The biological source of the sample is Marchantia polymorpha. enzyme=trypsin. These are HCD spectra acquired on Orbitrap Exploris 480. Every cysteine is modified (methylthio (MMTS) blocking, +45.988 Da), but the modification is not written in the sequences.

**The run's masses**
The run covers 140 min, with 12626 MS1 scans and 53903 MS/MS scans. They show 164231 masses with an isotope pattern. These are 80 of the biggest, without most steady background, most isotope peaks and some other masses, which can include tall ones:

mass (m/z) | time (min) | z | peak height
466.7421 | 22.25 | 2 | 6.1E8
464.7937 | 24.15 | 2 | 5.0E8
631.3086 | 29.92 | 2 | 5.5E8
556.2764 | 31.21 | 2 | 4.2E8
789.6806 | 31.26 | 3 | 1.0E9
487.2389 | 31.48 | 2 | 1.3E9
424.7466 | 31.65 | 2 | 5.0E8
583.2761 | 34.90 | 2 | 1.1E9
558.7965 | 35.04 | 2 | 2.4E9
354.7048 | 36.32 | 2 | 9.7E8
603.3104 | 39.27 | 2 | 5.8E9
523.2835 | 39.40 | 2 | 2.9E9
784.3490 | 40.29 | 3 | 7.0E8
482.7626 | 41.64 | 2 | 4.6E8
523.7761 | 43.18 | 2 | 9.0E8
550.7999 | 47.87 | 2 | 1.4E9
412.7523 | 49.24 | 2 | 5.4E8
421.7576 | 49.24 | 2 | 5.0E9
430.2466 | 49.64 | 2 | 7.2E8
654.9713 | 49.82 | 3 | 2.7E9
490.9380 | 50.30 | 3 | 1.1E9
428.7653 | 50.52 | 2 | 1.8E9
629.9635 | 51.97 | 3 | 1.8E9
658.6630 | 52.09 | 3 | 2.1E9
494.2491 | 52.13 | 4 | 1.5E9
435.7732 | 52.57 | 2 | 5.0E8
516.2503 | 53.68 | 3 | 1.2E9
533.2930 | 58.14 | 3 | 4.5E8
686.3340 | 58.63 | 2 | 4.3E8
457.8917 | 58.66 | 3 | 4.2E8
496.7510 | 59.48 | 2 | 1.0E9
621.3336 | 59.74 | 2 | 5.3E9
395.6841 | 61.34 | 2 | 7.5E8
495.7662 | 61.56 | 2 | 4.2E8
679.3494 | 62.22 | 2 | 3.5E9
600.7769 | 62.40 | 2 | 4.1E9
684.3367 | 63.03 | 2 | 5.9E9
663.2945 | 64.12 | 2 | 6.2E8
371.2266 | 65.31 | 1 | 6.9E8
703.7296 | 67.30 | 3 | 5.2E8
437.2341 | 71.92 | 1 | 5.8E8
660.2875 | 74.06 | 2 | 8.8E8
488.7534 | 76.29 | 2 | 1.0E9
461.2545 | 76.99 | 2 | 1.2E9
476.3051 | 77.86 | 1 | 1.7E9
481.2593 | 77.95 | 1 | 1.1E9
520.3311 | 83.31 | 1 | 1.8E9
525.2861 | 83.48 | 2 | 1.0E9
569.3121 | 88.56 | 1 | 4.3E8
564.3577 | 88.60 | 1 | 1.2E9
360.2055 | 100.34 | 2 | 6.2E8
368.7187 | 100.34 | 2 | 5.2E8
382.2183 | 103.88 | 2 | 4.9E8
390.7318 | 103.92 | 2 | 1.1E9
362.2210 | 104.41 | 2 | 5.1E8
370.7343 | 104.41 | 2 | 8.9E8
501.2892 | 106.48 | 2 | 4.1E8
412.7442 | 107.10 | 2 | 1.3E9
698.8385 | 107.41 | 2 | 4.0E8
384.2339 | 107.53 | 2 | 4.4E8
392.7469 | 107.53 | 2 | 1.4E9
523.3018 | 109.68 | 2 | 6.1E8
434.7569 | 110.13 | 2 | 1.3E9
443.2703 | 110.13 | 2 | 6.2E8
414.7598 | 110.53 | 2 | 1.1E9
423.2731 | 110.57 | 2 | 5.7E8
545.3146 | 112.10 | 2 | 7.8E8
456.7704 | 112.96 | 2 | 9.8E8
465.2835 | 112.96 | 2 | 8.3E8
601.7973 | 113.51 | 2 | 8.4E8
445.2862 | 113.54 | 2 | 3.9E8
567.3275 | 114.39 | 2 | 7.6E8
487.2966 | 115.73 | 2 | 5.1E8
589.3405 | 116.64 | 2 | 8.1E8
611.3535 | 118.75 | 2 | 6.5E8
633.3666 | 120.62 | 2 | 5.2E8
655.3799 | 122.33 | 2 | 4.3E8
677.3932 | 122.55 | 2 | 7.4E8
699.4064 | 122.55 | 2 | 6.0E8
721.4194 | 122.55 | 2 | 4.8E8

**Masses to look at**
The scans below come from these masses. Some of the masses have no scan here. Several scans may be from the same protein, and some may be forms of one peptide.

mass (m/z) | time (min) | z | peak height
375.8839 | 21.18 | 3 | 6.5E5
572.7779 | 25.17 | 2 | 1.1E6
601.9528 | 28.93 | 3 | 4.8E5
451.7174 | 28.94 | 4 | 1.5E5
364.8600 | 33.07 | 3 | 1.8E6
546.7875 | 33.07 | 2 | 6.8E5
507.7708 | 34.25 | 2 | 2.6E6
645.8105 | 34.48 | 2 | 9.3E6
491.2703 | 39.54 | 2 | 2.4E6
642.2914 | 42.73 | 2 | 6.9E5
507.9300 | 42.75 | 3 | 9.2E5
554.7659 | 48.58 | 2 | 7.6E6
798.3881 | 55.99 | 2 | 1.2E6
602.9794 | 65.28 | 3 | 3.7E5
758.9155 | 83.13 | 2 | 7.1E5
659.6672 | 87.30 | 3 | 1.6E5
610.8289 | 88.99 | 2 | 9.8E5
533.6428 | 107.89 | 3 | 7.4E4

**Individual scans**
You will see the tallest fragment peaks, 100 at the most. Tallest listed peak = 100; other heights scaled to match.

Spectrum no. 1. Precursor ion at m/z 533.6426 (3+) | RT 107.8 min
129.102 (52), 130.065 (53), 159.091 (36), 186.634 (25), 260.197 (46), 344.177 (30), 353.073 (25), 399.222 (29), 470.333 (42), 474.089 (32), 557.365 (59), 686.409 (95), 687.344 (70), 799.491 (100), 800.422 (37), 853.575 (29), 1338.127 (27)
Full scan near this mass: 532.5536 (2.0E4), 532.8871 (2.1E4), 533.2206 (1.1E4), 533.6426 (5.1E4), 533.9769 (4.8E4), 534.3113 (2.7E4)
Ranking:
1. KLGSDWLLESPILK, 0.90
Source protein: FAD/NAD(P)-binding domain-containing protein (Mp_3g24240, A0AAF6B495)
Peak labels:
m/z 129.102: y(1)-H2O
m/z 159.091: W immonium
m/z 260.197: y(2)
m/z 344.177: b(6)++
m/z 470.333: y(4)
m/z 557.365: y(5)
m/z 686.409: y(6)
m/z 687.344: b(6)
m/z 799.491: y(7)
m/z 800.422: b(7)

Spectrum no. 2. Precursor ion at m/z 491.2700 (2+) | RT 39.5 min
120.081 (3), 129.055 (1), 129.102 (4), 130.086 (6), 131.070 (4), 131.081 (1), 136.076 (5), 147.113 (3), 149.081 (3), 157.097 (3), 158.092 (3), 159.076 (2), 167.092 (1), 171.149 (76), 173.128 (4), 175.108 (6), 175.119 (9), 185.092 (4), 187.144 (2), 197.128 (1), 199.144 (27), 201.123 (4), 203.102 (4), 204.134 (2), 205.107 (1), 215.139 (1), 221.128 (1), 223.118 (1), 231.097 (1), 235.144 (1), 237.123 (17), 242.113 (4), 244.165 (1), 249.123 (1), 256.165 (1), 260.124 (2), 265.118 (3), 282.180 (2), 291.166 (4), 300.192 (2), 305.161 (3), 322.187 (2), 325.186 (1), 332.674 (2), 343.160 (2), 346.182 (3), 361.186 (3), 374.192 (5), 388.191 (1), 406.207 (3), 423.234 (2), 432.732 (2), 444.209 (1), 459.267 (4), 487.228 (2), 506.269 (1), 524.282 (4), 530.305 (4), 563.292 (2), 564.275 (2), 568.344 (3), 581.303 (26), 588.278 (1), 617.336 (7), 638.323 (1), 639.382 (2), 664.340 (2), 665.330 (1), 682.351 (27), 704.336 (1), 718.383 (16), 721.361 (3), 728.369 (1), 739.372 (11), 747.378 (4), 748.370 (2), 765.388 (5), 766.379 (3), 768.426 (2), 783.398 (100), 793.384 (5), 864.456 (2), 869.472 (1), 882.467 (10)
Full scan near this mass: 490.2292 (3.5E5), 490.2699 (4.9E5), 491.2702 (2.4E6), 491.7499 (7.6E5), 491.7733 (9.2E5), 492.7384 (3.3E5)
Ranking:
1. VVTTGTTFR, 0.99
Source protein: FAD/NAD(P)-binding domain-containing protein (Mp_3g24240, A0AAF6B495)
Peak labels:
m/z 120.081: F immonium
m/z 131.081: int(TG-CO)
m/z 158.092: y(1)-NH3
m/z 159.076: int(TG)
m/z 171.149: a(2)
m/z 173.128: int(VT-CO)
m/z 175.108: int(TT-CO)
m/z 175.119: y(1)
m/z 185.092: int(TT-H2O)
m/z 199.144: b(2)
m/z 201.123: int(VT)
m/z 203.102: int(TT)
m/z 221.128: int(TF-CO)
m/z 242.113: int(TTG-H2O)
m/z 249.123: int(TF)
m/z 260.124: int(TTG)
m/z 282.180: b(3)-H2O
m/z 300.192: b(3)
m/z 305.161: y(2)-NH3
m/z 322.187: y(2)
m/z 332.674: y(6)-H2O++
m/z 406.207: y(3)-NH3
m/z 423.234: y(3)
m/z 432.732: y(8)-H2O++
m/z 506.269: y(4)-H2O
m/z 524.282: y(4)
m/z 563.292: y(5)-H2O
m/z 564.275: y(5)-NH3
m/z 581.303: y(5)
m/z 664.340: y(6)-H2O
m/z 665.330: y(6)-NH3
m/z 682.351: y(6)
m/z 765.388: y(7)-H2O
m/z 766.379: y(7)-NH3
m/z 783.398: y(7)
m/z 864.456: y(8)-H2O
m/z 882.467: y(8)

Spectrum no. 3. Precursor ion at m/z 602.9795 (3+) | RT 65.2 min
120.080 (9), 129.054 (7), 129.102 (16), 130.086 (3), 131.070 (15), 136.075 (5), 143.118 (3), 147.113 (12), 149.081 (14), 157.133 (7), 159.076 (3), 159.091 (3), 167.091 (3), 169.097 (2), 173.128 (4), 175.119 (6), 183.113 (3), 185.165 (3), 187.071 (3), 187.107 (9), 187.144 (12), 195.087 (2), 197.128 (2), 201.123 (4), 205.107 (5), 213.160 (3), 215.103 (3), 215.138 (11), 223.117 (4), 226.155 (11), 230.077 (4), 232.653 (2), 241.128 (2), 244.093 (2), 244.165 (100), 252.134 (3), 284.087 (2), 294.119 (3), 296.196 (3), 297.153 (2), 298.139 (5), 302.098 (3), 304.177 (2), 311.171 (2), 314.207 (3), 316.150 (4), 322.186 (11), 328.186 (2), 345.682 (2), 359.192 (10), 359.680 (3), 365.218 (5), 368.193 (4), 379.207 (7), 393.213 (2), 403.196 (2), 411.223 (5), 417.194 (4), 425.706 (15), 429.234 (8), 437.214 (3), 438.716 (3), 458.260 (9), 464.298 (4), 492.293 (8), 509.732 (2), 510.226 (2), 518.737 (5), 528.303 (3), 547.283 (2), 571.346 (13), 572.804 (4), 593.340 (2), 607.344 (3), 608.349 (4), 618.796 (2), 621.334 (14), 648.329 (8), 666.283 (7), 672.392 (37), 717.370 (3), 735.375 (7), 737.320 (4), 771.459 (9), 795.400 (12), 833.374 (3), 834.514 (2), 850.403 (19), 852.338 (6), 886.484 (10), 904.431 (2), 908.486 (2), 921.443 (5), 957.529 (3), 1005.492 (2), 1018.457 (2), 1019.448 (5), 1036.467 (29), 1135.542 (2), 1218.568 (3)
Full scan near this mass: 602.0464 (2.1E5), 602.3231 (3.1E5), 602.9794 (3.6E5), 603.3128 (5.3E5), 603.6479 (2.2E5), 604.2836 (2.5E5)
Ranking:
1. LAHGLENDADVTLVDPK, 0.99
Source protein: FAD/NAD(P)-binding domain-containing protein (Mp_3g24240, A0AAF6B495)
Peak labels:
m/z 129.102: y(1)-H2O
m/z 130.086: y(1)-NH3
m/z 147.113: y(1)
m/z 157.133: a(2)
m/z 159.076: int(DA-CO)
m/z 167.091: int(HG-CO)
m/z 173.128: int(VT-CO)
m/z 183.113: int(VT-H2O)
m/z 185.165: int(LV-CO)
m/z 187.071: int(DA)
m/z 187.107: int(DV-CO)
m/z 187.144: int(TL-CO)
m/z 195.087: int(HG)
m/z 197.128: int(TL-H2O)
m/z 201.123: int(VT)
m/z 213.160: int(LV)
m/z 215.103: int(DV)
m/z 215.138: int(TL)
m/z 226.155: y(2)-H2O
m/z 230.077: int(ND)
m/z 244.093: int(EN)
m/z 244.165: y(2)
m/z 296.196: int(VTL-H2O)
m/z 298.139: int(DVT-H2O)
m/z 302.098: int(DAD)
m/z 304.177: b(3)-H2O
m/z 311.171: b(6)++
m/z 314.207: int(VTL)
m/z 316.150: int(DVT)
m/z 322.186: b(3)
m/z 328.186: y(6)-NH3++
m/z 359.192: y(3)
m/z 359.680: b(7)-NH3++
m/z 368.193: b(7)++
m/z 379.207: b(4)
m/z 417.194: b(8)-NH3++
m/z 425.706: b(8)++
m/z 429.234: int(DVTL)
m/z 437.214: int(HGLE)
m/z 458.260: y(4)
m/z 464.298: a(5)
m/z 492.293: b(5)
m/z 509.732: b(10)-H2O++
m/z 510.226: b(10)-NH3++
m/z 518.737: b(10)++
m/z 571.346: y(5)
m/z 593.340: a(6)
m/z 618.796: b(12)++
m/z 621.334: b(6)
m/z 672.392: y(6)
m/z 717.370: b(7)-H2O
m/z 735.375: b(7)
m/z 771.459: y(7)
m/z 833.374: b(8)-NH3
m/z 850.403: b(8)
m/z 886.484: y(8)
m/z 921.443: b(9)
m/z 957.529: y(9)
m/z 1018.457: b(10)-H2O
m/z 1019.448: b(10)-NH3
m/z 1036.467: b(10)
m/z 1135.542: b(11)
m/z 1218.568: b(12)-H2O

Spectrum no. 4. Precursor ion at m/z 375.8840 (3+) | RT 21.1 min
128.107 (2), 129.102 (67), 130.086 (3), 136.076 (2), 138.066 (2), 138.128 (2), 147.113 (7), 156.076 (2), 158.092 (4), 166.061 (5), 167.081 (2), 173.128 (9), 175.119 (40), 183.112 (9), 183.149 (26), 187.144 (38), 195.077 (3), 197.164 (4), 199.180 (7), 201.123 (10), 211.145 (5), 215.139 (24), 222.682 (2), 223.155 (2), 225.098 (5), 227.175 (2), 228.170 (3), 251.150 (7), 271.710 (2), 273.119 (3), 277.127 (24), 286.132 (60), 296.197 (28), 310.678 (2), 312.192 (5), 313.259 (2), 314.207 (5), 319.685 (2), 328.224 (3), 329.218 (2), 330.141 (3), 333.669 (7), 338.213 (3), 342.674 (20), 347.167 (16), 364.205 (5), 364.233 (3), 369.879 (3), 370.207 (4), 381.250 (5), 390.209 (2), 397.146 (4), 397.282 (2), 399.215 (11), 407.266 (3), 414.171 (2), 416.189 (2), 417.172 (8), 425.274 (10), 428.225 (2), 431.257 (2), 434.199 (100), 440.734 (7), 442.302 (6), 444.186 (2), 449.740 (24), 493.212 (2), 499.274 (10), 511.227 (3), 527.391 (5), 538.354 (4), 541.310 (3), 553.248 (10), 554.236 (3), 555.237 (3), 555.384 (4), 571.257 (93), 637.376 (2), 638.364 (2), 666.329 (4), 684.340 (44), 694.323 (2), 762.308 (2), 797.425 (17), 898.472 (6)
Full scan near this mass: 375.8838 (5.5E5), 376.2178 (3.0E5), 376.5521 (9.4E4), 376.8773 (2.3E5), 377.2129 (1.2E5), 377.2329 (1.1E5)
Ranking:
1. KVTLIHSGDR, 0.99
Source protein: FAD/NAD(P)-binding domain-containing protein (Mp_3g24240, A0AAF6B495)
Peak labels:
m/z 158.092: y(1)-NH3
m/z 173.128: int(VT-CO)
m/z 175.119: y(1)
m/z 183.112: int(VT-H2O)
m/z 187.144: int(TL-CO)
m/z 199.180: int(LI-CO)
m/z 201.123: int(VT)
m/z 211.145: b(2)-NH3
m/z 215.139: int(TL)
m/z 223.155: int(IH-CO)
m/z 225.098: int(HS)
m/z 227.175: int(LI)
m/z 228.170: b(2)
m/z 251.150: int(IH)
m/z 273.119: y(2)-NH3
m/z 277.127: y(5)-H2O++
m/z 286.132: y(5)++
m/z 296.197: int(VTL-H2O)
m/z 312.192: b(3)-NH3
m/z 314.207: int(VTL)
m/z 328.224: int(TLI)
m/z 329.218: b(3)
m/z 330.141: y(3)-NH3
m/z 333.669: y(6)-H2O++
m/z 338.213: b(6)-NH3++
m/z 342.674: y(6)++
m/z 347.167: y(3)
m/z 364.233: int(LIH)
m/z 369.879: precursor-H2O+++
m/z 370.207: precursor-NH3+++
m/z 390.209: y(7)-H2O++
m/z 397.146: int(HSGD)
m/z 399.215: y(7)++
m/z 416.189: y(4)-H2O
m/z 417.172: y(4)-NH3
m/z 425.274: b(4)-NH3
m/z 434.199: y(4)
m/z 440.734: y(8)-H2O++
m/z 442.302: b(4)
m/z 449.740: y(8)++
m/z 499.274: y(9)++
m/z 527.391: a(5)
m/z 538.354: b(5)-NH3
m/z 553.248: y(5)-H2O
m/z 554.236: y(5)-NH3
m/z 555.384: b(5)
m/z 571.257: y(5)
m/z 666.329: y(6)-H2O
m/z 684.340: y(6)
m/z 797.425: y(7)
m/z 898.472: y(8)

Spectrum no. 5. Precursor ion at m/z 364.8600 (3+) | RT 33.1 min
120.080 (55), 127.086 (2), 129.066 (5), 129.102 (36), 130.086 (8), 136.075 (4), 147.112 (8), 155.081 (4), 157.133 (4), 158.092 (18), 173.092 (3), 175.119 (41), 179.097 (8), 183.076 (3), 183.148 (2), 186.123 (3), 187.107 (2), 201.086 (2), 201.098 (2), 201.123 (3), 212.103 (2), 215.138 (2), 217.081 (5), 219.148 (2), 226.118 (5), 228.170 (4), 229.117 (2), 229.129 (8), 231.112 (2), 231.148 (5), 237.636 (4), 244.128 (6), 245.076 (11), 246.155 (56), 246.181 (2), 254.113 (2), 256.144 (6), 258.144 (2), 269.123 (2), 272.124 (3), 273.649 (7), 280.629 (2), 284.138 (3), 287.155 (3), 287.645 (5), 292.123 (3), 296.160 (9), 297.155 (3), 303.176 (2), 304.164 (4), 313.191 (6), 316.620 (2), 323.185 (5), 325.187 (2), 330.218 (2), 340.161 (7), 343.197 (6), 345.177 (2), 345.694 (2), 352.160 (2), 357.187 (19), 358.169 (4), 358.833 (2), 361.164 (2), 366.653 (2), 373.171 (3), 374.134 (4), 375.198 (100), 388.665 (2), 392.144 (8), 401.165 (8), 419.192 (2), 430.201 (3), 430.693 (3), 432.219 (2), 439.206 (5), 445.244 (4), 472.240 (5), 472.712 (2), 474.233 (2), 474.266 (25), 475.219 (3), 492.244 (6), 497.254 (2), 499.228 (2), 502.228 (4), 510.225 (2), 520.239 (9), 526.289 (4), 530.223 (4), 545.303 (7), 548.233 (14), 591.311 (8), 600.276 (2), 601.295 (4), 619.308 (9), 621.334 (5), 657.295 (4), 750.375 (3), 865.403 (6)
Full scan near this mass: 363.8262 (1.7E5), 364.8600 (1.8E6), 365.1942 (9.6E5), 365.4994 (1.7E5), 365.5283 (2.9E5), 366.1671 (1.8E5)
Ranking:
1. VKDEFVEAR, 0.99
Source protein: Small acidic protein-like domain-containing protein (AXG93_2841s1210, A0A176WR45)
Peak labels:
m/z 120.080: F immonium
m/z 158.092: y(1)-NH3
m/z 173.092: int(EA-CO)
m/z 175.119: y(1)
m/z 179.097: y(3)-H2O++
m/z 183.076: int(EA-H2O)
m/z 201.086: int(EA)
m/z 201.123: int(VE-CO)
m/z 217.081: int(DE-CO)
m/z 228.170: b(2)
m/z 229.117: int(VE)
m/z 229.129: y(2)-NH3
m/z 237.636: y(4)++
m/z 244.128: int(KD)
m/z 245.076: int(DE)
m/z 246.155: y(2)
m/z 325.187: b(3)-H2O
m/z 343.197: b(3)
m/z 357.187: y(3)-H2O
m/z 358.169: y(3)-NH3
m/z 373.171: int(KDE)
m/z 374.134: int(DEF-H2O)
m/z 375.198: y(3)
m/z 392.144: int(DEF)
m/z 472.240: b(4)
m/z 474.266: y(4)
m/z 497.254: y(8)++
m/z 520.239: int(KDEF)
m/z 591.311: a(5)
m/z 601.295: b(5)-H2O
m/z 619.308: b(5)
m/z 621.334: y(5)
m/z 750.375: y(6)
m/z 865.403: y(7)

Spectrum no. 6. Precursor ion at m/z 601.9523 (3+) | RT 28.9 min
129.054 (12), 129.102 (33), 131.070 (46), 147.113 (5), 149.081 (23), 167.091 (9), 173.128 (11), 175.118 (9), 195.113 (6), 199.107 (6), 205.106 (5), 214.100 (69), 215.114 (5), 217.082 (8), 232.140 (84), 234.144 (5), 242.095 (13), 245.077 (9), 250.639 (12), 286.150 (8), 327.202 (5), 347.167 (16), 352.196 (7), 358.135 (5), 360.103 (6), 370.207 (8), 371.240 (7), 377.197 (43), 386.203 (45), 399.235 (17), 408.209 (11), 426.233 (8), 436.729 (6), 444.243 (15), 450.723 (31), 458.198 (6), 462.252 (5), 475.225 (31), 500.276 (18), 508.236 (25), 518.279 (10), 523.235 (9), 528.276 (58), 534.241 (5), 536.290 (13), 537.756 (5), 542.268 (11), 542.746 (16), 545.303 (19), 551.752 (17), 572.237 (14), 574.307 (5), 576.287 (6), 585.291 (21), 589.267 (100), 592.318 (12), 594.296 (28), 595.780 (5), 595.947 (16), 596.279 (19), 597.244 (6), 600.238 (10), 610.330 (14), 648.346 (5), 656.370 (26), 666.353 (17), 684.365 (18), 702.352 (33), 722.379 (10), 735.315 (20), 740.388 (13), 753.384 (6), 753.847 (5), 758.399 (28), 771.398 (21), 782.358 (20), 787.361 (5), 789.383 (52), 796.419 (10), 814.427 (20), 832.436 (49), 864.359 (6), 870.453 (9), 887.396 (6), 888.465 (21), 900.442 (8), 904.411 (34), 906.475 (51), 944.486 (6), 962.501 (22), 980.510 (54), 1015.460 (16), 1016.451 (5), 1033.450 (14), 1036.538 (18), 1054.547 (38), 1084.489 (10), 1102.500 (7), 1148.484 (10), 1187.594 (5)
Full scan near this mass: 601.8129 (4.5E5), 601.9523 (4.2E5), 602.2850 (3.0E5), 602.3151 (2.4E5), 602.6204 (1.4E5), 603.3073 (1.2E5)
Ranking:
1. RELEKDEDSLNQDGR, 0.99
Source protein: NECAP PHear domain-containing protein (MARPO_0012s0162, A0A2R6XJF9)
Peak labels:
m/z 175.118: y(1)
m/z 215.114: y(2)-NH3
m/z 217.082: int(DE-CO)
m/z 232.140: y(2)
m/z 245.077: int(DE)
m/z 286.150: b(2)
m/z 347.167: y(3)
m/z 358.135: int(NQD)
m/z 360.103: int(DED)
m/z 371.240: a(3)
m/z 377.197: b(6)-H2O++
m/z 386.203: b(6)++
m/z 399.235: b(3)
m/z 450.723: b(7)++
m/z 458.198: y(4)-NH3
m/z 475.225: y(4)
m/z 508.236: b(8)++
m/z 528.276: b(4)
m/z 542.746: b(9)-H2O++
m/z 551.752: b(9)++
m/z 572.237: y(5)-NH3
m/z 589.267: y(5)
m/z 595.947: precursor-H2O+++
m/z 596.279: precursor-NH3+++
m/z 656.370: b(5)
m/z 702.352: y(6)
m/z 753.384: b(6)-H2O
m/z 771.398: b(6)
m/z 789.383: y(7)
m/z 900.442: b(7)
m/z 904.411: y(8)
m/z 1015.460: b(8)
m/z 1033.450: y(9)
m/z 1084.489: b(9)-H2O
m/z 1102.500: b(9)
m/z 1148.484: y(10)

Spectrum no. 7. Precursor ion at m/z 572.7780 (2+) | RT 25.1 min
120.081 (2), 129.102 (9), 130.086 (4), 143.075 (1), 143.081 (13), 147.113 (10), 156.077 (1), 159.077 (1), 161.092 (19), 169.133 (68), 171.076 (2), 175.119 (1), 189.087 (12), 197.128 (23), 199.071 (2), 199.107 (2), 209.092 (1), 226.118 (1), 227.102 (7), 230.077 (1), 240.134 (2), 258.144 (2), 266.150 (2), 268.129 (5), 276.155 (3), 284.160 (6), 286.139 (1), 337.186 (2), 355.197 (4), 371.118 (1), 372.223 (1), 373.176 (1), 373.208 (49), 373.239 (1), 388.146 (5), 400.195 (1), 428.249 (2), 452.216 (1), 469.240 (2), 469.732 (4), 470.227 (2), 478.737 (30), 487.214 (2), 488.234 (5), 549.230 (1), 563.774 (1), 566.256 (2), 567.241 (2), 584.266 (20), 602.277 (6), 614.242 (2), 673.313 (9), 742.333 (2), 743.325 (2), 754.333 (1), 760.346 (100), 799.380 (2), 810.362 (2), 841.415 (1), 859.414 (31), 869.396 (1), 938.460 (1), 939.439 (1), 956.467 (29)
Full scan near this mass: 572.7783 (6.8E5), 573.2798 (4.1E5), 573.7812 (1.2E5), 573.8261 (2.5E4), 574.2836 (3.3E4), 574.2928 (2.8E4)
Ranking:
1. STPVSANDPEK, 0.99
Source protein: Small acidic protein-like domain-containing protein (AXG93_2841s1210, A0A176WR45)
Peak labels:
m/z 129.102: y(1)-H2O
m/z 130.086: y(1)-NH3
m/z 147.113: y(1)
m/z 159.077: int(SA)
m/z 161.092: a(2)
m/z 169.133: int(PV-CO)
m/z 171.076: b(2)-H2O
m/z 189.087: b(2)
m/z 197.128: int(PV)
m/z 199.107: int(TP)
m/z 209.092: int(PE-H2O)
m/z 227.102: int(PE)
m/z 230.077: int(ND)
m/z 258.144: a(3)
m/z 266.150: int(PVS-H2O)
m/z 268.129: b(3)-H2O
m/z 276.155: y(2)
m/z 284.160: int(PVS)
m/z 286.139: b(3)
m/z 355.197: y(3)-H2O
m/z 373.208: y(3)
m/z 388.146: int(SAND)
m/z 469.240: int(PVSAN)
m/z 469.732: y(9)-H2O++
m/z 470.227: y(4)-H2O
m/z 478.737: y(9)++
m/z 488.234: y(4)
m/z 563.774: precursor-H2O++
m/z 584.266: y(5)-H2O
m/z 602.277: y(5)
m/z 673.313: y(6)
m/z 742.333: y(7)-H2O
m/z 743.325: y(7)-NH3
m/z 754.333: b(8)-H2O
m/z 760.346: y(7)
m/z 859.414: y(8)
m/z 869.396: b(9)
m/z 938.460: y(9)-H2O
m/z 939.439: y(9)-NH3
m/z 956.467: y(9)

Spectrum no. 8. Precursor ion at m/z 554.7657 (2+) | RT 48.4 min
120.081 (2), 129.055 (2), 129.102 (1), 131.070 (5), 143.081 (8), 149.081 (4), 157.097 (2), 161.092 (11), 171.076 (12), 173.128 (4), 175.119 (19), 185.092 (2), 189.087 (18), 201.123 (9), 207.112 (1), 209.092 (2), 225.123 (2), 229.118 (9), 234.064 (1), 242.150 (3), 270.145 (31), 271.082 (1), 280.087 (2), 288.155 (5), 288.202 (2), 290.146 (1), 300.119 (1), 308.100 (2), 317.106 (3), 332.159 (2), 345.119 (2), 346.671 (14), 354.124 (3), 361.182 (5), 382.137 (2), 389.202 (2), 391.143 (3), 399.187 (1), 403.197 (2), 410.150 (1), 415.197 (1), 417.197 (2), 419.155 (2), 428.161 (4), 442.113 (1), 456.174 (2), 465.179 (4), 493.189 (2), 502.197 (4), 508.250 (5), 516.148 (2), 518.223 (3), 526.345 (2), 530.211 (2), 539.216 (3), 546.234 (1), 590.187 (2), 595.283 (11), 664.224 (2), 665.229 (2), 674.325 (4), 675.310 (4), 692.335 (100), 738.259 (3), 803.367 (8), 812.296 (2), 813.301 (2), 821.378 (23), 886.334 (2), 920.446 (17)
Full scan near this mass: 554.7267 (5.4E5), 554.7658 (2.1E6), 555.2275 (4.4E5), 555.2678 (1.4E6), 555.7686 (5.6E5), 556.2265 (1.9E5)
Ranking:
1. STVEPSFADR, 0.99
Source protein: FAD/NAD(P)-binding domain-containing protein (Mp_3g24240, A0AAF6B495)
Peak labels:
m/z 120.081: F immonium
m/z 157.097: int(PS-CO)
m/z 161.092: a(2)
m/z 171.076: b(2)-H2O
m/z 173.128: int(TV-CO)
m/z 175.119: y(1)
m/z 185.092: int(PS)
m/z 189.087: b(2)
m/z 201.123: int(TV)
m/z 229.118: int(VE)
m/z 270.145: b(3)-H2O
m/z 288.155: b(3)
m/z 290.146: y(2)
m/z 332.159: int(PSF)
m/z 346.671: y(6)++
m/z 361.182: y(3)
m/z 389.202: a(4)
m/z 399.187: b(4)-H2O
m/z 403.197: int(PSFA)
m/z 417.197: b(4)
m/z 508.250: y(4)
m/z 518.223: int(PSFAD)
m/z 595.283: y(5)
m/z 674.325: y(6)-H2O
m/z 675.310: y(6)-NH3
m/z 692.335: y(6)
m/z 803.367: y(7)-H2O
m/z 821.378: y(7)
m/z 920.446: y(8)

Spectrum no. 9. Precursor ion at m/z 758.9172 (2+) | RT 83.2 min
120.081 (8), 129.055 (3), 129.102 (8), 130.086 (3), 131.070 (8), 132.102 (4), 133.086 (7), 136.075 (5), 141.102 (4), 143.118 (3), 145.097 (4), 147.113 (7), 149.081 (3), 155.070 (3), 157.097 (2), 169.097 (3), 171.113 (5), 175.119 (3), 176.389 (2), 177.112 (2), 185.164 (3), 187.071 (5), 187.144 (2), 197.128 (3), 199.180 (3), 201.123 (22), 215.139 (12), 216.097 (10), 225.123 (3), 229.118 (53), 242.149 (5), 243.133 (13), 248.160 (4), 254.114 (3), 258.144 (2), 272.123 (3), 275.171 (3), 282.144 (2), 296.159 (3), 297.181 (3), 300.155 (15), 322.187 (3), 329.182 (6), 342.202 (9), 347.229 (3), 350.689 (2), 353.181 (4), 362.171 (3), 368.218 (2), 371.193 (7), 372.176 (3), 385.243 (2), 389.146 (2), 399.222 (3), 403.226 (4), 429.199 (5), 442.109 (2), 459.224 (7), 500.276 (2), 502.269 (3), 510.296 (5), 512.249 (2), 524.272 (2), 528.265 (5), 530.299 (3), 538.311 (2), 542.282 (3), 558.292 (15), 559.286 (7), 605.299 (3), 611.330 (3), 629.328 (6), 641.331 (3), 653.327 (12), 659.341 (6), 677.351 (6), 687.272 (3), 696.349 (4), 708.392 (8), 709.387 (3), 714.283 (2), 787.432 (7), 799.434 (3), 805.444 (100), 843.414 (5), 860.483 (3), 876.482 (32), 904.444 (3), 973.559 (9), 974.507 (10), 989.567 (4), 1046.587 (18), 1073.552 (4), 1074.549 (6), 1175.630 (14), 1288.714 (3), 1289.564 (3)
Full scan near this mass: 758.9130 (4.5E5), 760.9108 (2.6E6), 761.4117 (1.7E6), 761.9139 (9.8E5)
Ranking:
1. VEIEGLAPPTYVTK, 0.99
Source protein: FAD/NAD(P)-binding domain-containing protein (Mp_3g24240, A0AAF6B495)
Peak labels:
m/z 129.102: y(1)-H2O
m/z 130.086: y(1)-NH3
m/z 136.075: Y immonium
m/z 141.102: int(AP-CO)
m/z 143.118: int(GL-CO)
m/z 147.113: y(1)
m/z 169.097: int(AP)
m/z 171.113: int(GL)
m/z 187.071: int(EG)
m/z 201.123: a(2)
m/z 215.139: int(EI-CO)
m/z 225.123: int(EI-H2O)
m/z 229.118: b(2)
m/z 242.149: int(GLA)
m/z 243.133: int(EI)
m/z 248.160: y(2)
m/z 282.144: int(IEG-H2O)
m/z 296.159: int(PPT)
m/z 300.155: int(IEG)
m/z 342.202: b(3)
m/z 347.229: y(3)
m/z 362.171: int(PTY)
m/z 371.193: int(EGLA)
m/z 372.176: int(EIE)
m/z 403.226: y(7)++
m/z 429.199: int(EIEG)
m/z 459.224: int(PPTY)
m/z 510.296: y(4)
m/z 528.265: b(5)
m/z 558.292: int(PPTYV)
m/z 659.341: int(PPTYVT)
m/z 708.392: y(6)
m/z 709.387: y(13)++
m/z 787.432: y(7)-H2O
m/z 805.444: y(7)
m/z 876.482: y(8)
m/z 989.567: y(9)
m/z 1046.587: y(10)
m/z 1175.630: y(11)
m/z 1288.714: y(12)

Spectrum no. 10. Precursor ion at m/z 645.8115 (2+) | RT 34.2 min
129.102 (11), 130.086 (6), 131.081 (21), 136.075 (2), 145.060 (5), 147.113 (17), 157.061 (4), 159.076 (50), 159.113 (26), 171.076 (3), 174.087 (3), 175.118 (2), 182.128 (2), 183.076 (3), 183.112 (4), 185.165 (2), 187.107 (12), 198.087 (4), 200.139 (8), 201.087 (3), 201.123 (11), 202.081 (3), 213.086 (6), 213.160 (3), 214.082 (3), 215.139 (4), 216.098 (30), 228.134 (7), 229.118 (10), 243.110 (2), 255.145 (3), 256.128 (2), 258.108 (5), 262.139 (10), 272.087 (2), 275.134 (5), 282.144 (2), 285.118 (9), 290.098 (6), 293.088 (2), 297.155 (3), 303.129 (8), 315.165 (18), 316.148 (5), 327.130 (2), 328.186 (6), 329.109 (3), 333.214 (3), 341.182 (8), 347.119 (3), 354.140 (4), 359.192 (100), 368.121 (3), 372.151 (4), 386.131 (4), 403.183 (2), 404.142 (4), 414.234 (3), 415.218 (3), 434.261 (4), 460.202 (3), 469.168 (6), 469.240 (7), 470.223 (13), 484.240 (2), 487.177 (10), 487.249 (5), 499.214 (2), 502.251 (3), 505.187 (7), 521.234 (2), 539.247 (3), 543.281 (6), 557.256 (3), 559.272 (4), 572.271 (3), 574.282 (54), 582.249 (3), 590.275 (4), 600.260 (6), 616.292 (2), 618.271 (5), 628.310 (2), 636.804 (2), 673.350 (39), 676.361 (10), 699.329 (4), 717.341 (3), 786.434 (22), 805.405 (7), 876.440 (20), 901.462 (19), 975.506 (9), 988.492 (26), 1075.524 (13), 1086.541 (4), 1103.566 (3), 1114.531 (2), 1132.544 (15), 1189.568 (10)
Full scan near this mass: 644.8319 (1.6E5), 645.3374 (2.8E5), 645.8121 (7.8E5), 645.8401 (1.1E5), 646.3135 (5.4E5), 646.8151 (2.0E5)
Ranking:
1. TGGSSDLVSQPDK, 0.99
Source protein: Small acidic protein-like domain-containing protein (AXG93_2841s1210, A0A176WR45)
Peak labels:
m/z 129.102: y(1)-H2O
m/z 130.086: y(1)-NH3
m/z 131.081: a(2)
m/z 145.060: int(GS)
m/z 147.113: y(1)
m/z 159.076: b(2)
m/z 159.113: int(VS-CO)
m/z 185.165: int(LV-CO)
m/z 187.107: int(VS)
m/z 198.087: b(3)-H2O
m/z 201.123: int(DL-CO)
m/z 202.081: int(GGS)
m/z 213.086: int(PD)
m/z 213.160: int(LV)
m/z 216.098: b(3)
m/z 229.118: int(DL)
m/z 262.139: y(2)
m/z 272.087: int(SSD-H2O)
m/z 275.134: a(4)
m/z 285.118: b(4)-H2O
m/z 290.098: int(SSD)
m/z 297.155: int(VSQ-H2O)
m/z 303.129: b(4)
m/z 315.165: int(VSQ)
m/z 316.148: int(SDL)
m/z 328.186: int(DLV)
m/z 341.182: y(3)-H2O
m/z 347.119: int(GSSD)
m/z 359.192: y(3)
m/z 372.151: b(5)-H2O
m/z 403.183: int(SSDL)
m/z 415.218: int(SDLV)
m/z 469.240: y(4)-H2O
m/z 470.223: y(4)-NH3
m/z 487.177: b(6)-H2O
m/z 487.249: y(4)
m/z 505.187: b(6)
m/z 557.256: y(5)-NH3
m/z 574.282: y(5)
m/z 590.275: a(7)
m/z 600.260: b(7)-H2O
m/z 618.271: b(7)
m/z 636.804: precursor-H2O++
m/z 673.350: y(6)
m/z 699.329: b(8)-H2O
m/z 717.341: b(8)
m/z 786.434: y(7)
m/z 901.462: y(8)
m/z 988.492: y(9)
m/z 1075.524: y(10)
m/z 1114.531: y(11)-H2O
m/z 1132.544: y(11)
m/z 1189.568: y(12)

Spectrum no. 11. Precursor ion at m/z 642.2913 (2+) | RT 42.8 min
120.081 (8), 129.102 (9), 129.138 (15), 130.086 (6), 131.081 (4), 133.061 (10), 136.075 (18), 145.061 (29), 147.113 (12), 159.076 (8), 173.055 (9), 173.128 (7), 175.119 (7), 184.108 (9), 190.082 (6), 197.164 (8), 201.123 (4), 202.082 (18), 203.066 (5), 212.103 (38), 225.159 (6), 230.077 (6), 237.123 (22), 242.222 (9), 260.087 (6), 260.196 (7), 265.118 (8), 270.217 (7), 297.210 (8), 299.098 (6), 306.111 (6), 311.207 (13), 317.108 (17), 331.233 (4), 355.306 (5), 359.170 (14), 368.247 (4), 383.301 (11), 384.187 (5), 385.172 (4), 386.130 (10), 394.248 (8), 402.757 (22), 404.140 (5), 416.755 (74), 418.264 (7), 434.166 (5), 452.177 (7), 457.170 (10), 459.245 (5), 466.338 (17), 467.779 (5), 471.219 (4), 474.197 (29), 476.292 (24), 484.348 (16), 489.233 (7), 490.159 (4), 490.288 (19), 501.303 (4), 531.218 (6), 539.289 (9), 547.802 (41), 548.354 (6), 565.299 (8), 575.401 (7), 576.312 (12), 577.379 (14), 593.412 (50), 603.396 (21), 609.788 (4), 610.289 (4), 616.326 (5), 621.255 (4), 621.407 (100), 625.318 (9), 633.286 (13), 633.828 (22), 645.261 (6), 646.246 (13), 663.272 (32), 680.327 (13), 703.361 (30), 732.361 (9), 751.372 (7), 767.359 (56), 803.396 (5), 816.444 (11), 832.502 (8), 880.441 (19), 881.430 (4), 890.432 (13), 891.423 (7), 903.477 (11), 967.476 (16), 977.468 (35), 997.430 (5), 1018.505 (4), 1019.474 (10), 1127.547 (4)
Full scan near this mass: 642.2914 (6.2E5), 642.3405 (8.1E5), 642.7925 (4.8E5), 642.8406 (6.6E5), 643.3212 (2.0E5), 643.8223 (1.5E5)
Ranking:
1. SGGDSLSDM(ox)SALK, 0.99
Source protein: NECAP PHear domain-containing protein (MARPO_0012s0162, A0A2R6XJF9)
Peak labels:
m/z 129.102: y(1)-H2O
m/z 130.086: y(1)-NH3
m/z 145.061: b(2)
m/z 147.113: y(1)
m/z 202.082: b(3)
m/z 260.196: y(2)
m/z 299.098: b(4)-H2O
m/z 317.108: b(4)
m/z 331.233: y(3)
m/z 384.187: y(7)++
m/z 386.130: b(5)-H2O
m/z 404.140: b(5)
m/z 418.264: y(4)
m/z 501.303: y(5)-CH4SO
m/z 565.299: y(5)
m/z 610.289: precursor-CH4SO++
m/z 616.326: y(6)-CH4SO
m/z 633.286: precursor-H2O++
m/z 680.327: y(6)
m/z 703.361: y(7)-CH4SO
m/z 767.359: y(7)
m/z 816.444: y(8)-CH4SO
m/z 880.441: y(8)
m/z 903.477: y(9)-CH4SO
m/z 967.476: y(9)
m/z 1018.505: y(10)-CH4SO

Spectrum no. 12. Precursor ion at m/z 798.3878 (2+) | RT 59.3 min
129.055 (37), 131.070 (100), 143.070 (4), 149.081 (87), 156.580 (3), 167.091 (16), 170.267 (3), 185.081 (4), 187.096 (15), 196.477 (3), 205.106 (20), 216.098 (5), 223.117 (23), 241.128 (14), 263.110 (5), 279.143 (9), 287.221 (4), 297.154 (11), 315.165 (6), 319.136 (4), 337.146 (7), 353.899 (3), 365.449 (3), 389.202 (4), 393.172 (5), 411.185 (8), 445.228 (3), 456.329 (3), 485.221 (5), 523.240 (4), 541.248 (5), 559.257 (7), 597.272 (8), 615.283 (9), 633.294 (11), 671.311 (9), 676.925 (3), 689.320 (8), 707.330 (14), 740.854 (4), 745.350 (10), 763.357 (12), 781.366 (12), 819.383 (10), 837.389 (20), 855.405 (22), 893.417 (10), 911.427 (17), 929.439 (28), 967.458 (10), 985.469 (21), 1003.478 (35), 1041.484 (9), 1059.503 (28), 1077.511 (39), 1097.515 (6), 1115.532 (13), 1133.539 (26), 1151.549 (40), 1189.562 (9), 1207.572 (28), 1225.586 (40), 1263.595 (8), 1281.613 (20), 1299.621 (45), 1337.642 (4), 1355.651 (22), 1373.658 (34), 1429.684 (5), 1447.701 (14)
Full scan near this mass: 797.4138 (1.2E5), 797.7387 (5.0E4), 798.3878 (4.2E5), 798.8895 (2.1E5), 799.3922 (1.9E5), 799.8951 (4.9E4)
Ranking: none found

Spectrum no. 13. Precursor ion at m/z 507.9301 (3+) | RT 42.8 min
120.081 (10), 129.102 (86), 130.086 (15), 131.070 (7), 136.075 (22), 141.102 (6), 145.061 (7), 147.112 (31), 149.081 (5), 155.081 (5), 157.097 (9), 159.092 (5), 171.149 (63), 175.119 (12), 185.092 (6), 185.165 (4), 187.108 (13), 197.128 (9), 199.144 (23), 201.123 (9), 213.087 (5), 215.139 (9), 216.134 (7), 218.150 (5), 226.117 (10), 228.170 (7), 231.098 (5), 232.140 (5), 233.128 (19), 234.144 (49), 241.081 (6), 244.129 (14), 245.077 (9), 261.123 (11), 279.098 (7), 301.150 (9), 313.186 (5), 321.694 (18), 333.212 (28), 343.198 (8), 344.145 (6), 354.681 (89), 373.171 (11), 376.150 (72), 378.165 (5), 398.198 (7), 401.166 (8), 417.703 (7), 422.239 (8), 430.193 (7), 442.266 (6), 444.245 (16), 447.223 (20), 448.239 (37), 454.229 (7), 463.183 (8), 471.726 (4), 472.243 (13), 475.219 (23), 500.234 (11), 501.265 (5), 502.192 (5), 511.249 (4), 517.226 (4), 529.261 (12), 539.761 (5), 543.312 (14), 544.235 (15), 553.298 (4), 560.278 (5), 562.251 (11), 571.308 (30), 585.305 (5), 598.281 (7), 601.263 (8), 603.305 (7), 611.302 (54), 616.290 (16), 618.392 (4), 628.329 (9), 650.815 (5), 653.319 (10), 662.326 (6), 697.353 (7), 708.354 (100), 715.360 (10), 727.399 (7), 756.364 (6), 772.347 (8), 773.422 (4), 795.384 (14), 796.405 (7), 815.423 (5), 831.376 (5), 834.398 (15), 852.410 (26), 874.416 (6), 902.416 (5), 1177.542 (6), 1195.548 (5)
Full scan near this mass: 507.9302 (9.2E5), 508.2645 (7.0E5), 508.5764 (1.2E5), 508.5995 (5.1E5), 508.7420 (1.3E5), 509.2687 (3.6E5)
Ranking:
1. VVKDEVGSPYDVSK, 0.99
Source protein: Small acidic protein-like domain-containing protein (AXG93_2841s1210, A0A176WR45)
Peak labels:
m/z 129.102: y(1)-H2O
m/z 130.086: y(1)-NH3
m/z 136.075: Y immonium
m/z 145.061: int(GS)
m/z 147.112: y(1)
m/z 157.097: int(VG)
m/z 171.149: a(2)
m/z 185.092: int(SP)
m/z 187.108: int(VS)
m/z 199.144: b(2)
m/z 216.134: y(2)-H2O
m/z 228.170: int(VK)
m/z 233.128: int(PY-CO)
m/z 234.144: y(2)
m/z 244.129: int(KD)
m/z 245.077: int(DE)
m/z 261.123: int(PY)
m/z 279.098: int(YD)
m/z 333.212: y(3)
m/z 343.198: int(VKD)
m/z 344.145: int(DEV)
m/z 354.681: y(6)++
m/z 373.171: int(KDE)
m/z 376.150: int(PYD)
m/z 378.165: int(YDV)
m/z 398.198: y(7)++
m/z 401.166: int(DEVG)
m/z 417.703: y(8)-H2O++
m/z 442.266: b(4)
m/z 448.239: y(4)
m/z 463.183: int(SPYD)
m/z 472.243: int(VKDE)
m/z 475.219: int(PYDV)
m/z 529.261: b(10)-NH3++
m/z 543.312: a(5)
m/z 553.298: b(5)-H2O
m/z 562.251: int(PYDVS)
m/z 571.308: b(5)
m/z 598.281: y(11)++
m/z 611.302: y(5)
m/z 653.319: y(12)-H2O++
m/z 662.326: y(12)++
m/z 708.354: y(6)
m/z 727.399: b(7)
m/z 795.384: y(7)
m/z 834.398: y(8)-H2O
m/z 852.410: y(8)
m/z 1177.542: y(11)-H2O
m/z 1195.548: y(11)

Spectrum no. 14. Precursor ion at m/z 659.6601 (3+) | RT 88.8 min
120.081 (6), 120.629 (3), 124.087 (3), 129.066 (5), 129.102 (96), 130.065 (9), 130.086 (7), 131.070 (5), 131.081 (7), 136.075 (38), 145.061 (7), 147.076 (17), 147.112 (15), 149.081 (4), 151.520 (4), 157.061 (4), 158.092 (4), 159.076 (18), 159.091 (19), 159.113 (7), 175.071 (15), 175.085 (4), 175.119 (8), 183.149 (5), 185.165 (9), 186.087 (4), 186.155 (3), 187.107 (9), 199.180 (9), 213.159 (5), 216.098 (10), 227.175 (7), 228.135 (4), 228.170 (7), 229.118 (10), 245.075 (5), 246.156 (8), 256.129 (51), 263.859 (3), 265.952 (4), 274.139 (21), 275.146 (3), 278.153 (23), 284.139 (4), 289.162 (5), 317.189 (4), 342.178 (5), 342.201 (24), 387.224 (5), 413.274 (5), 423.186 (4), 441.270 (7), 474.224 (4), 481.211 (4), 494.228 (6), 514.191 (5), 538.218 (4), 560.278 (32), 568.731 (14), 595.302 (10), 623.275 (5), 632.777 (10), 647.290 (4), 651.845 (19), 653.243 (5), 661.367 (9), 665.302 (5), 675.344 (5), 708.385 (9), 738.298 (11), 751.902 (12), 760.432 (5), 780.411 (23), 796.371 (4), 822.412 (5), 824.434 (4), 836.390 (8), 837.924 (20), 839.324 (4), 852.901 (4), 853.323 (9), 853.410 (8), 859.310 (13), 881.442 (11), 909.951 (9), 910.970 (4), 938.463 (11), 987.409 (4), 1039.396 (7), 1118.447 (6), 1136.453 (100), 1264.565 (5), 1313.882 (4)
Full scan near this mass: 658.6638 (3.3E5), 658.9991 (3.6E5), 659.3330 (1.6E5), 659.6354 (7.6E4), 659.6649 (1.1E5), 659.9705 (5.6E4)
Ranking:
1. TGGSN(deam)GSILFELERPENR, 0.99
Source protein: Plant heme peroxidase family profile domain-containing protein (AXG93_154s1120, A0A176VI51)
Peak labels:
m/z 120.081: F immonium
m/z 131.081: a(2)
m/z 158.092: y(1)-NH3
m/z 159.076: b(2)
m/z 175.119: y(1)
m/z 216.098: b(3)
m/z 289.162: y(2)
m/z 595.302: y(9)++
m/z 651.845: y(10)++
m/z 708.385: y(11)++
m/z 751.902: y(12)++
m/z 780.411: y(13)++
m/z 836.390: b(16)-NH3++
m/z 837.924: y(14)++
m/z 881.442: y(15)++
m/z 909.951: y(16)++
m/z 938.463: y(17)++

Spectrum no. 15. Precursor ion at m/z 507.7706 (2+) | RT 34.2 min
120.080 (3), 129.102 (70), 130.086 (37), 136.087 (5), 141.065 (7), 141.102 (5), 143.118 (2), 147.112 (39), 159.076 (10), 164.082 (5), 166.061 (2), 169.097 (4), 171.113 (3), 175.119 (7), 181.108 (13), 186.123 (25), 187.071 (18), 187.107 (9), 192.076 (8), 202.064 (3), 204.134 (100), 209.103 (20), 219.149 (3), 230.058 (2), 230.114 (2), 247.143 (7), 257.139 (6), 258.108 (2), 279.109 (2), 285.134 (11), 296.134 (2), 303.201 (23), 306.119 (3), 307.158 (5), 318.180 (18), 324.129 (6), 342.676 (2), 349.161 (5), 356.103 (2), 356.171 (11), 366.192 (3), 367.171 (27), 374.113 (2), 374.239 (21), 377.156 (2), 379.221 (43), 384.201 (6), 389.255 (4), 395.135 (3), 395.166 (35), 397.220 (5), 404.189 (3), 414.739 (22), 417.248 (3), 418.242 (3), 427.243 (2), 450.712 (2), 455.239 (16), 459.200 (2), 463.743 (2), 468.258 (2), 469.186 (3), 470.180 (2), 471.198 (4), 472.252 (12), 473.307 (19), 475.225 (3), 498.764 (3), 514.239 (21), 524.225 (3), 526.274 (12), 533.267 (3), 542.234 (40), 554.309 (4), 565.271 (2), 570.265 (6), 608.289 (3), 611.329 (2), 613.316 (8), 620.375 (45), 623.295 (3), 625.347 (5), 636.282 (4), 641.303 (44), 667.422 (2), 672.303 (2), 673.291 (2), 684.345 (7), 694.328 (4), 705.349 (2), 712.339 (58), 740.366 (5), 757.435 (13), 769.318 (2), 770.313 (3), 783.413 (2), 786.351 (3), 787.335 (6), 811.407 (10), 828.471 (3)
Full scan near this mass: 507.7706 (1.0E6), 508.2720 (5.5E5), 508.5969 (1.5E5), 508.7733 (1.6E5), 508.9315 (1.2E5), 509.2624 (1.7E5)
Ranking:
1. ADAHFVAVGK, 0.99
Source protein: FAD/NAD(P)-binding domain-containing protein (Mp_3g24240, A0AAF6B495)
Peak labels:
m/z 120.080: F immonium
m/z 129.102: y(1)-H2O
m/z 130.086: y(1)-NH3
m/z 143.118: int(VA-CO)
m/z 147.112: y(1)
m/z 159.076: a(2)
m/z 171.113: int(VA)
m/z 181.108: int(AH-CO)
m/z 186.123: y(2)-H2O
m/z 187.071: b(2)
m/z 187.107: y(2)-NH3
m/z 204.134: y(2)
m/z 209.103: int(AH)
m/z 219.149: int(FV-CO)
m/z 230.114: a(3)
m/z 247.143: int(FV)
m/z 257.139: int(HF-CO)
m/z 258.108: b(3)
m/z 285.134: int(HF)
m/z 303.201: y(3)
m/z 318.180: int(FVA)
m/z 324.129: int(DAH)
m/z 356.171: int(AHF)
m/z 367.171: a(4)
m/z 374.239: y(4)
m/z 377.156: b(4)-H2O
m/z 379.221: y(7)++
m/z 384.201: int(HFV)
m/z 395.166: b(4)
m/z 414.739: y(8)++
m/z 417.248: int(FVAV)
m/z 455.239: int(AHFV)
m/z 463.743: y(9)-NH3++
m/z 471.198: int(DAHF)
m/z 472.252: y(9)++
m/z 473.307: y(5)
m/z 498.764: precursor-H2O++
m/z 514.239: a(5)
m/z 524.225: b(5)-H2O
m/z 542.234: b(5)
m/z 620.375: y(6)
m/z 623.295: b(6)-H2O
m/z 641.303: b(6)
m/z 684.345: a(7)
m/z 694.328: b(7)-H2O
m/z 712.339: b(7)
m/z 757.435: y(7)
m/z 783.413: a(8)
m/z 811.407: b(8)
m/z 828.471: y(8)

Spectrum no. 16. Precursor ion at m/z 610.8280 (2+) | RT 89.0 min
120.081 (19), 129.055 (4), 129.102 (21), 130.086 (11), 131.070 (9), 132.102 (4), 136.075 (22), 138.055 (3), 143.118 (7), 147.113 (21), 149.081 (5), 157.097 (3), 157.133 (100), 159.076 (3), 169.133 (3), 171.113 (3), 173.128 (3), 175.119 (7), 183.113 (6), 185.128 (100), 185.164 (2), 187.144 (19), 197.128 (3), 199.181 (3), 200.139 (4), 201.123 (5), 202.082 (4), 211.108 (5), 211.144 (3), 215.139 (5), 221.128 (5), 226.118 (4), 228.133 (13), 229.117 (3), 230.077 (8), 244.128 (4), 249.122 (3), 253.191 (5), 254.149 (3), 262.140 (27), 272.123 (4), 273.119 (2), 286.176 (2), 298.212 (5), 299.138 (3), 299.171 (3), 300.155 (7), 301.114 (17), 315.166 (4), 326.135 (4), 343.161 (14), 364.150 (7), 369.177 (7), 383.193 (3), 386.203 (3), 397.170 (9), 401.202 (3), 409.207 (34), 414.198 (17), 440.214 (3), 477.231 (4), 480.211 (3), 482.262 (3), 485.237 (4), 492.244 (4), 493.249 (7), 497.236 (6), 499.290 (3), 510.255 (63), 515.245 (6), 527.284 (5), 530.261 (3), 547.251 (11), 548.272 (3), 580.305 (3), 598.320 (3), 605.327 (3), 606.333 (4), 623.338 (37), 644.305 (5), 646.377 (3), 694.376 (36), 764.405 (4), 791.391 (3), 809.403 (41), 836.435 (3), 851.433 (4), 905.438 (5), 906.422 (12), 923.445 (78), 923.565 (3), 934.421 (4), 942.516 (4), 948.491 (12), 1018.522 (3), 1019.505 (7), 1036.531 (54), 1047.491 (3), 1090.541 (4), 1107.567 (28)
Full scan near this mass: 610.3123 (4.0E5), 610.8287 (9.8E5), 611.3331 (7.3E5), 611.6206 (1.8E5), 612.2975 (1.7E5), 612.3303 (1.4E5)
Ranking:
1. LALNDALTFDK, 0.99
Source protein: Plant heme peroxidase family profile domain-containing protein (AXG93_154s1120, A0A176VI51)
Peak labels:
m/z 120.081: F immonium
m/z 129.102: y(1)-H2O
m/z 130.086: y(1)-NH3
m/z 147.113: y(1)
m/z 157.133: a(2)
m/z 185.128: b(2)
m/z 187.144: int(LT-CO)
m/z 197.128: int(LT-H2O)
m/z 200.139: int(LN-CO)
m/z 202.082: int(ND-CO)
m/z 215.139: int(LT)
m/z 221.128: int(TF-CO)
m/z 228.133: int(LN)
m/z 230.077: int(ND)
m/z 244.128: y(2)-H2O
m/z 249.122: int(TF)
m/z 262.140: y(2)
m/z 286.176: int(ALT)
m/z 298.212: b(3)
m/z 299.171: int(ALN)
m/z 300.155: int(DAL)
m/z 301.114: int(NDA)
m/z 343.161: int(LND)
m/z 364.150: int(TFD)
m/z 401.202: int(DALT)
m/z 409.207: y(3)
m/z 414.198: int(ALND)
m/z 477.231: int(LTFD)
m/z 492.244: y(4)-H2O
m/z 499.290: a(5)
m/z 510.255: y(4)
m/z 527.284: b(5)
m/z 580.305: b(6)-H2O
m/z 598.320: b(6)
m/z 605.327: y(5)-H2O
m/z 623.338: y(5)
m/z 694.376: y(6)
m/z 791.391: y(7)-H2O
m/z 809.403: y(7)
m/z 905.438: y(8)-H2O
m/z 906.422: y(8)-NH3
m/z 923.445: y(8)
m/z 1018.522: y(9)-H2O
m/z 1019.505: y(9)-NH3
m/z 1036.531: y(9)
m/z 1090.541: y(10)-NH3
m/z 1107.567: y(10)

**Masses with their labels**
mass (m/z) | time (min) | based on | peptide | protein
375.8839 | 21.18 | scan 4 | KVTLIHSGDR | FAD/NAD(P)-binding domain-containing protein (A0AAF6B495)
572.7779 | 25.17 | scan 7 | STPVSANDPEK | Small acidic protein-like domain-containing protein (A0A176WR45)
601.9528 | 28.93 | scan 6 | RELEKDEDSLNQDGR | NECAP PHear domain-containing protein (A0A2R6XJF9)
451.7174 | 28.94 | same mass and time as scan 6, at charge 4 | RELEKDEDSLNQDGR | NECAP PHear domain-containing protein (A0A2R6XJF9)
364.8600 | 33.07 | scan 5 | VKDEFVEAR | Small acidic protein-like domain-containing protein (A0A176WR45)
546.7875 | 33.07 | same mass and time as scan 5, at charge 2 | VKDEFVEAR | Small acidic protein-like domain-containing protein (A0A176WR45)
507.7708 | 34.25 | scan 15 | ADAHFVAVGK | FAD/NAD(P)-binding domain-containing protein (A0AAF6B495)
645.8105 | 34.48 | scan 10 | TGGSSDLVSQPDK | Small acidic protein-like domain-containing protein (A0A176WR45)
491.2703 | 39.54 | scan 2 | VVTTGTTFR | FAD/NAD(P)-binding domain-containing protein (A0AAF6B495)
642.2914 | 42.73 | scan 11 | SGGDSLSDM(ox)SALK | NECAP PHear domain-containing protein (A0A2R6XJF9)
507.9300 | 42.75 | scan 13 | VVKDEVGSPYDVSK | Small acidic protein-like domain-containing protein (A0A176WR45)
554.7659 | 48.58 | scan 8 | STVEPSFADR | FAD/NAD(P)-binding domain-containing protein (A0AAF6B495)
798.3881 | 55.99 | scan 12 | unknown | -
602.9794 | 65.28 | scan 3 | LAHGLENDADVTLVDPK | FAD/NAD(P)-binding domain-containing protein (A0AAF6B495)
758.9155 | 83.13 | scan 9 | VEIEGLAPPTYVTK | FAD/NAD(P)-binding domain-containing protein (A0AAF6B495)
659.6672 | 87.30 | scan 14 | TGGSN(deam)GSILFELERPENR | Plant heme peroxidase family profile domain-containing protein (A0A176VI51)
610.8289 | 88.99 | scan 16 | LALNDALTFDK | Plant heme peroxidase family profile domain-containing protein (A0A176VI51)
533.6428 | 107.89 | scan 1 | KLGSDWLLESPILK | FAD/NAD(P)-binding domain-containing protein (A0AAF6B495)

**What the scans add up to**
- Scans 1, 2, 3, 4, 8, 9 and 15: 7 peptides of FAD/NAD(P)-binding domain-containing protein (Mp_3g24240, A0AAF6B495). These scans cover residues 20-36, 48-57, 98-106, 155-164, 194-207 and 214-237 of its 357 residues.
- Scans 5, 7, 10 and 13: 4 peptides of Small acidic protein-like domain-containing protein (AXG93_2841s1210, A0A176WR45). These scans cover residues 596-604, 637-650, 660-672 and 754-764 of its 961 residues.
- Scans 6 and 11: 2 peptides of NECAP PHear domain-containing protein (MARPO_0012s0162, A0A2R6XJF9). These scans cover residues 135-149 and 248-260 of its 281 residues.
- Scans 14 and 16: 2 peptides of Plant heme peroxidase family profile domain-containing protein (AXG93_154s1120, A0A176VI51). These scans cover residues 124-134 and 138-155 of its 483 residues.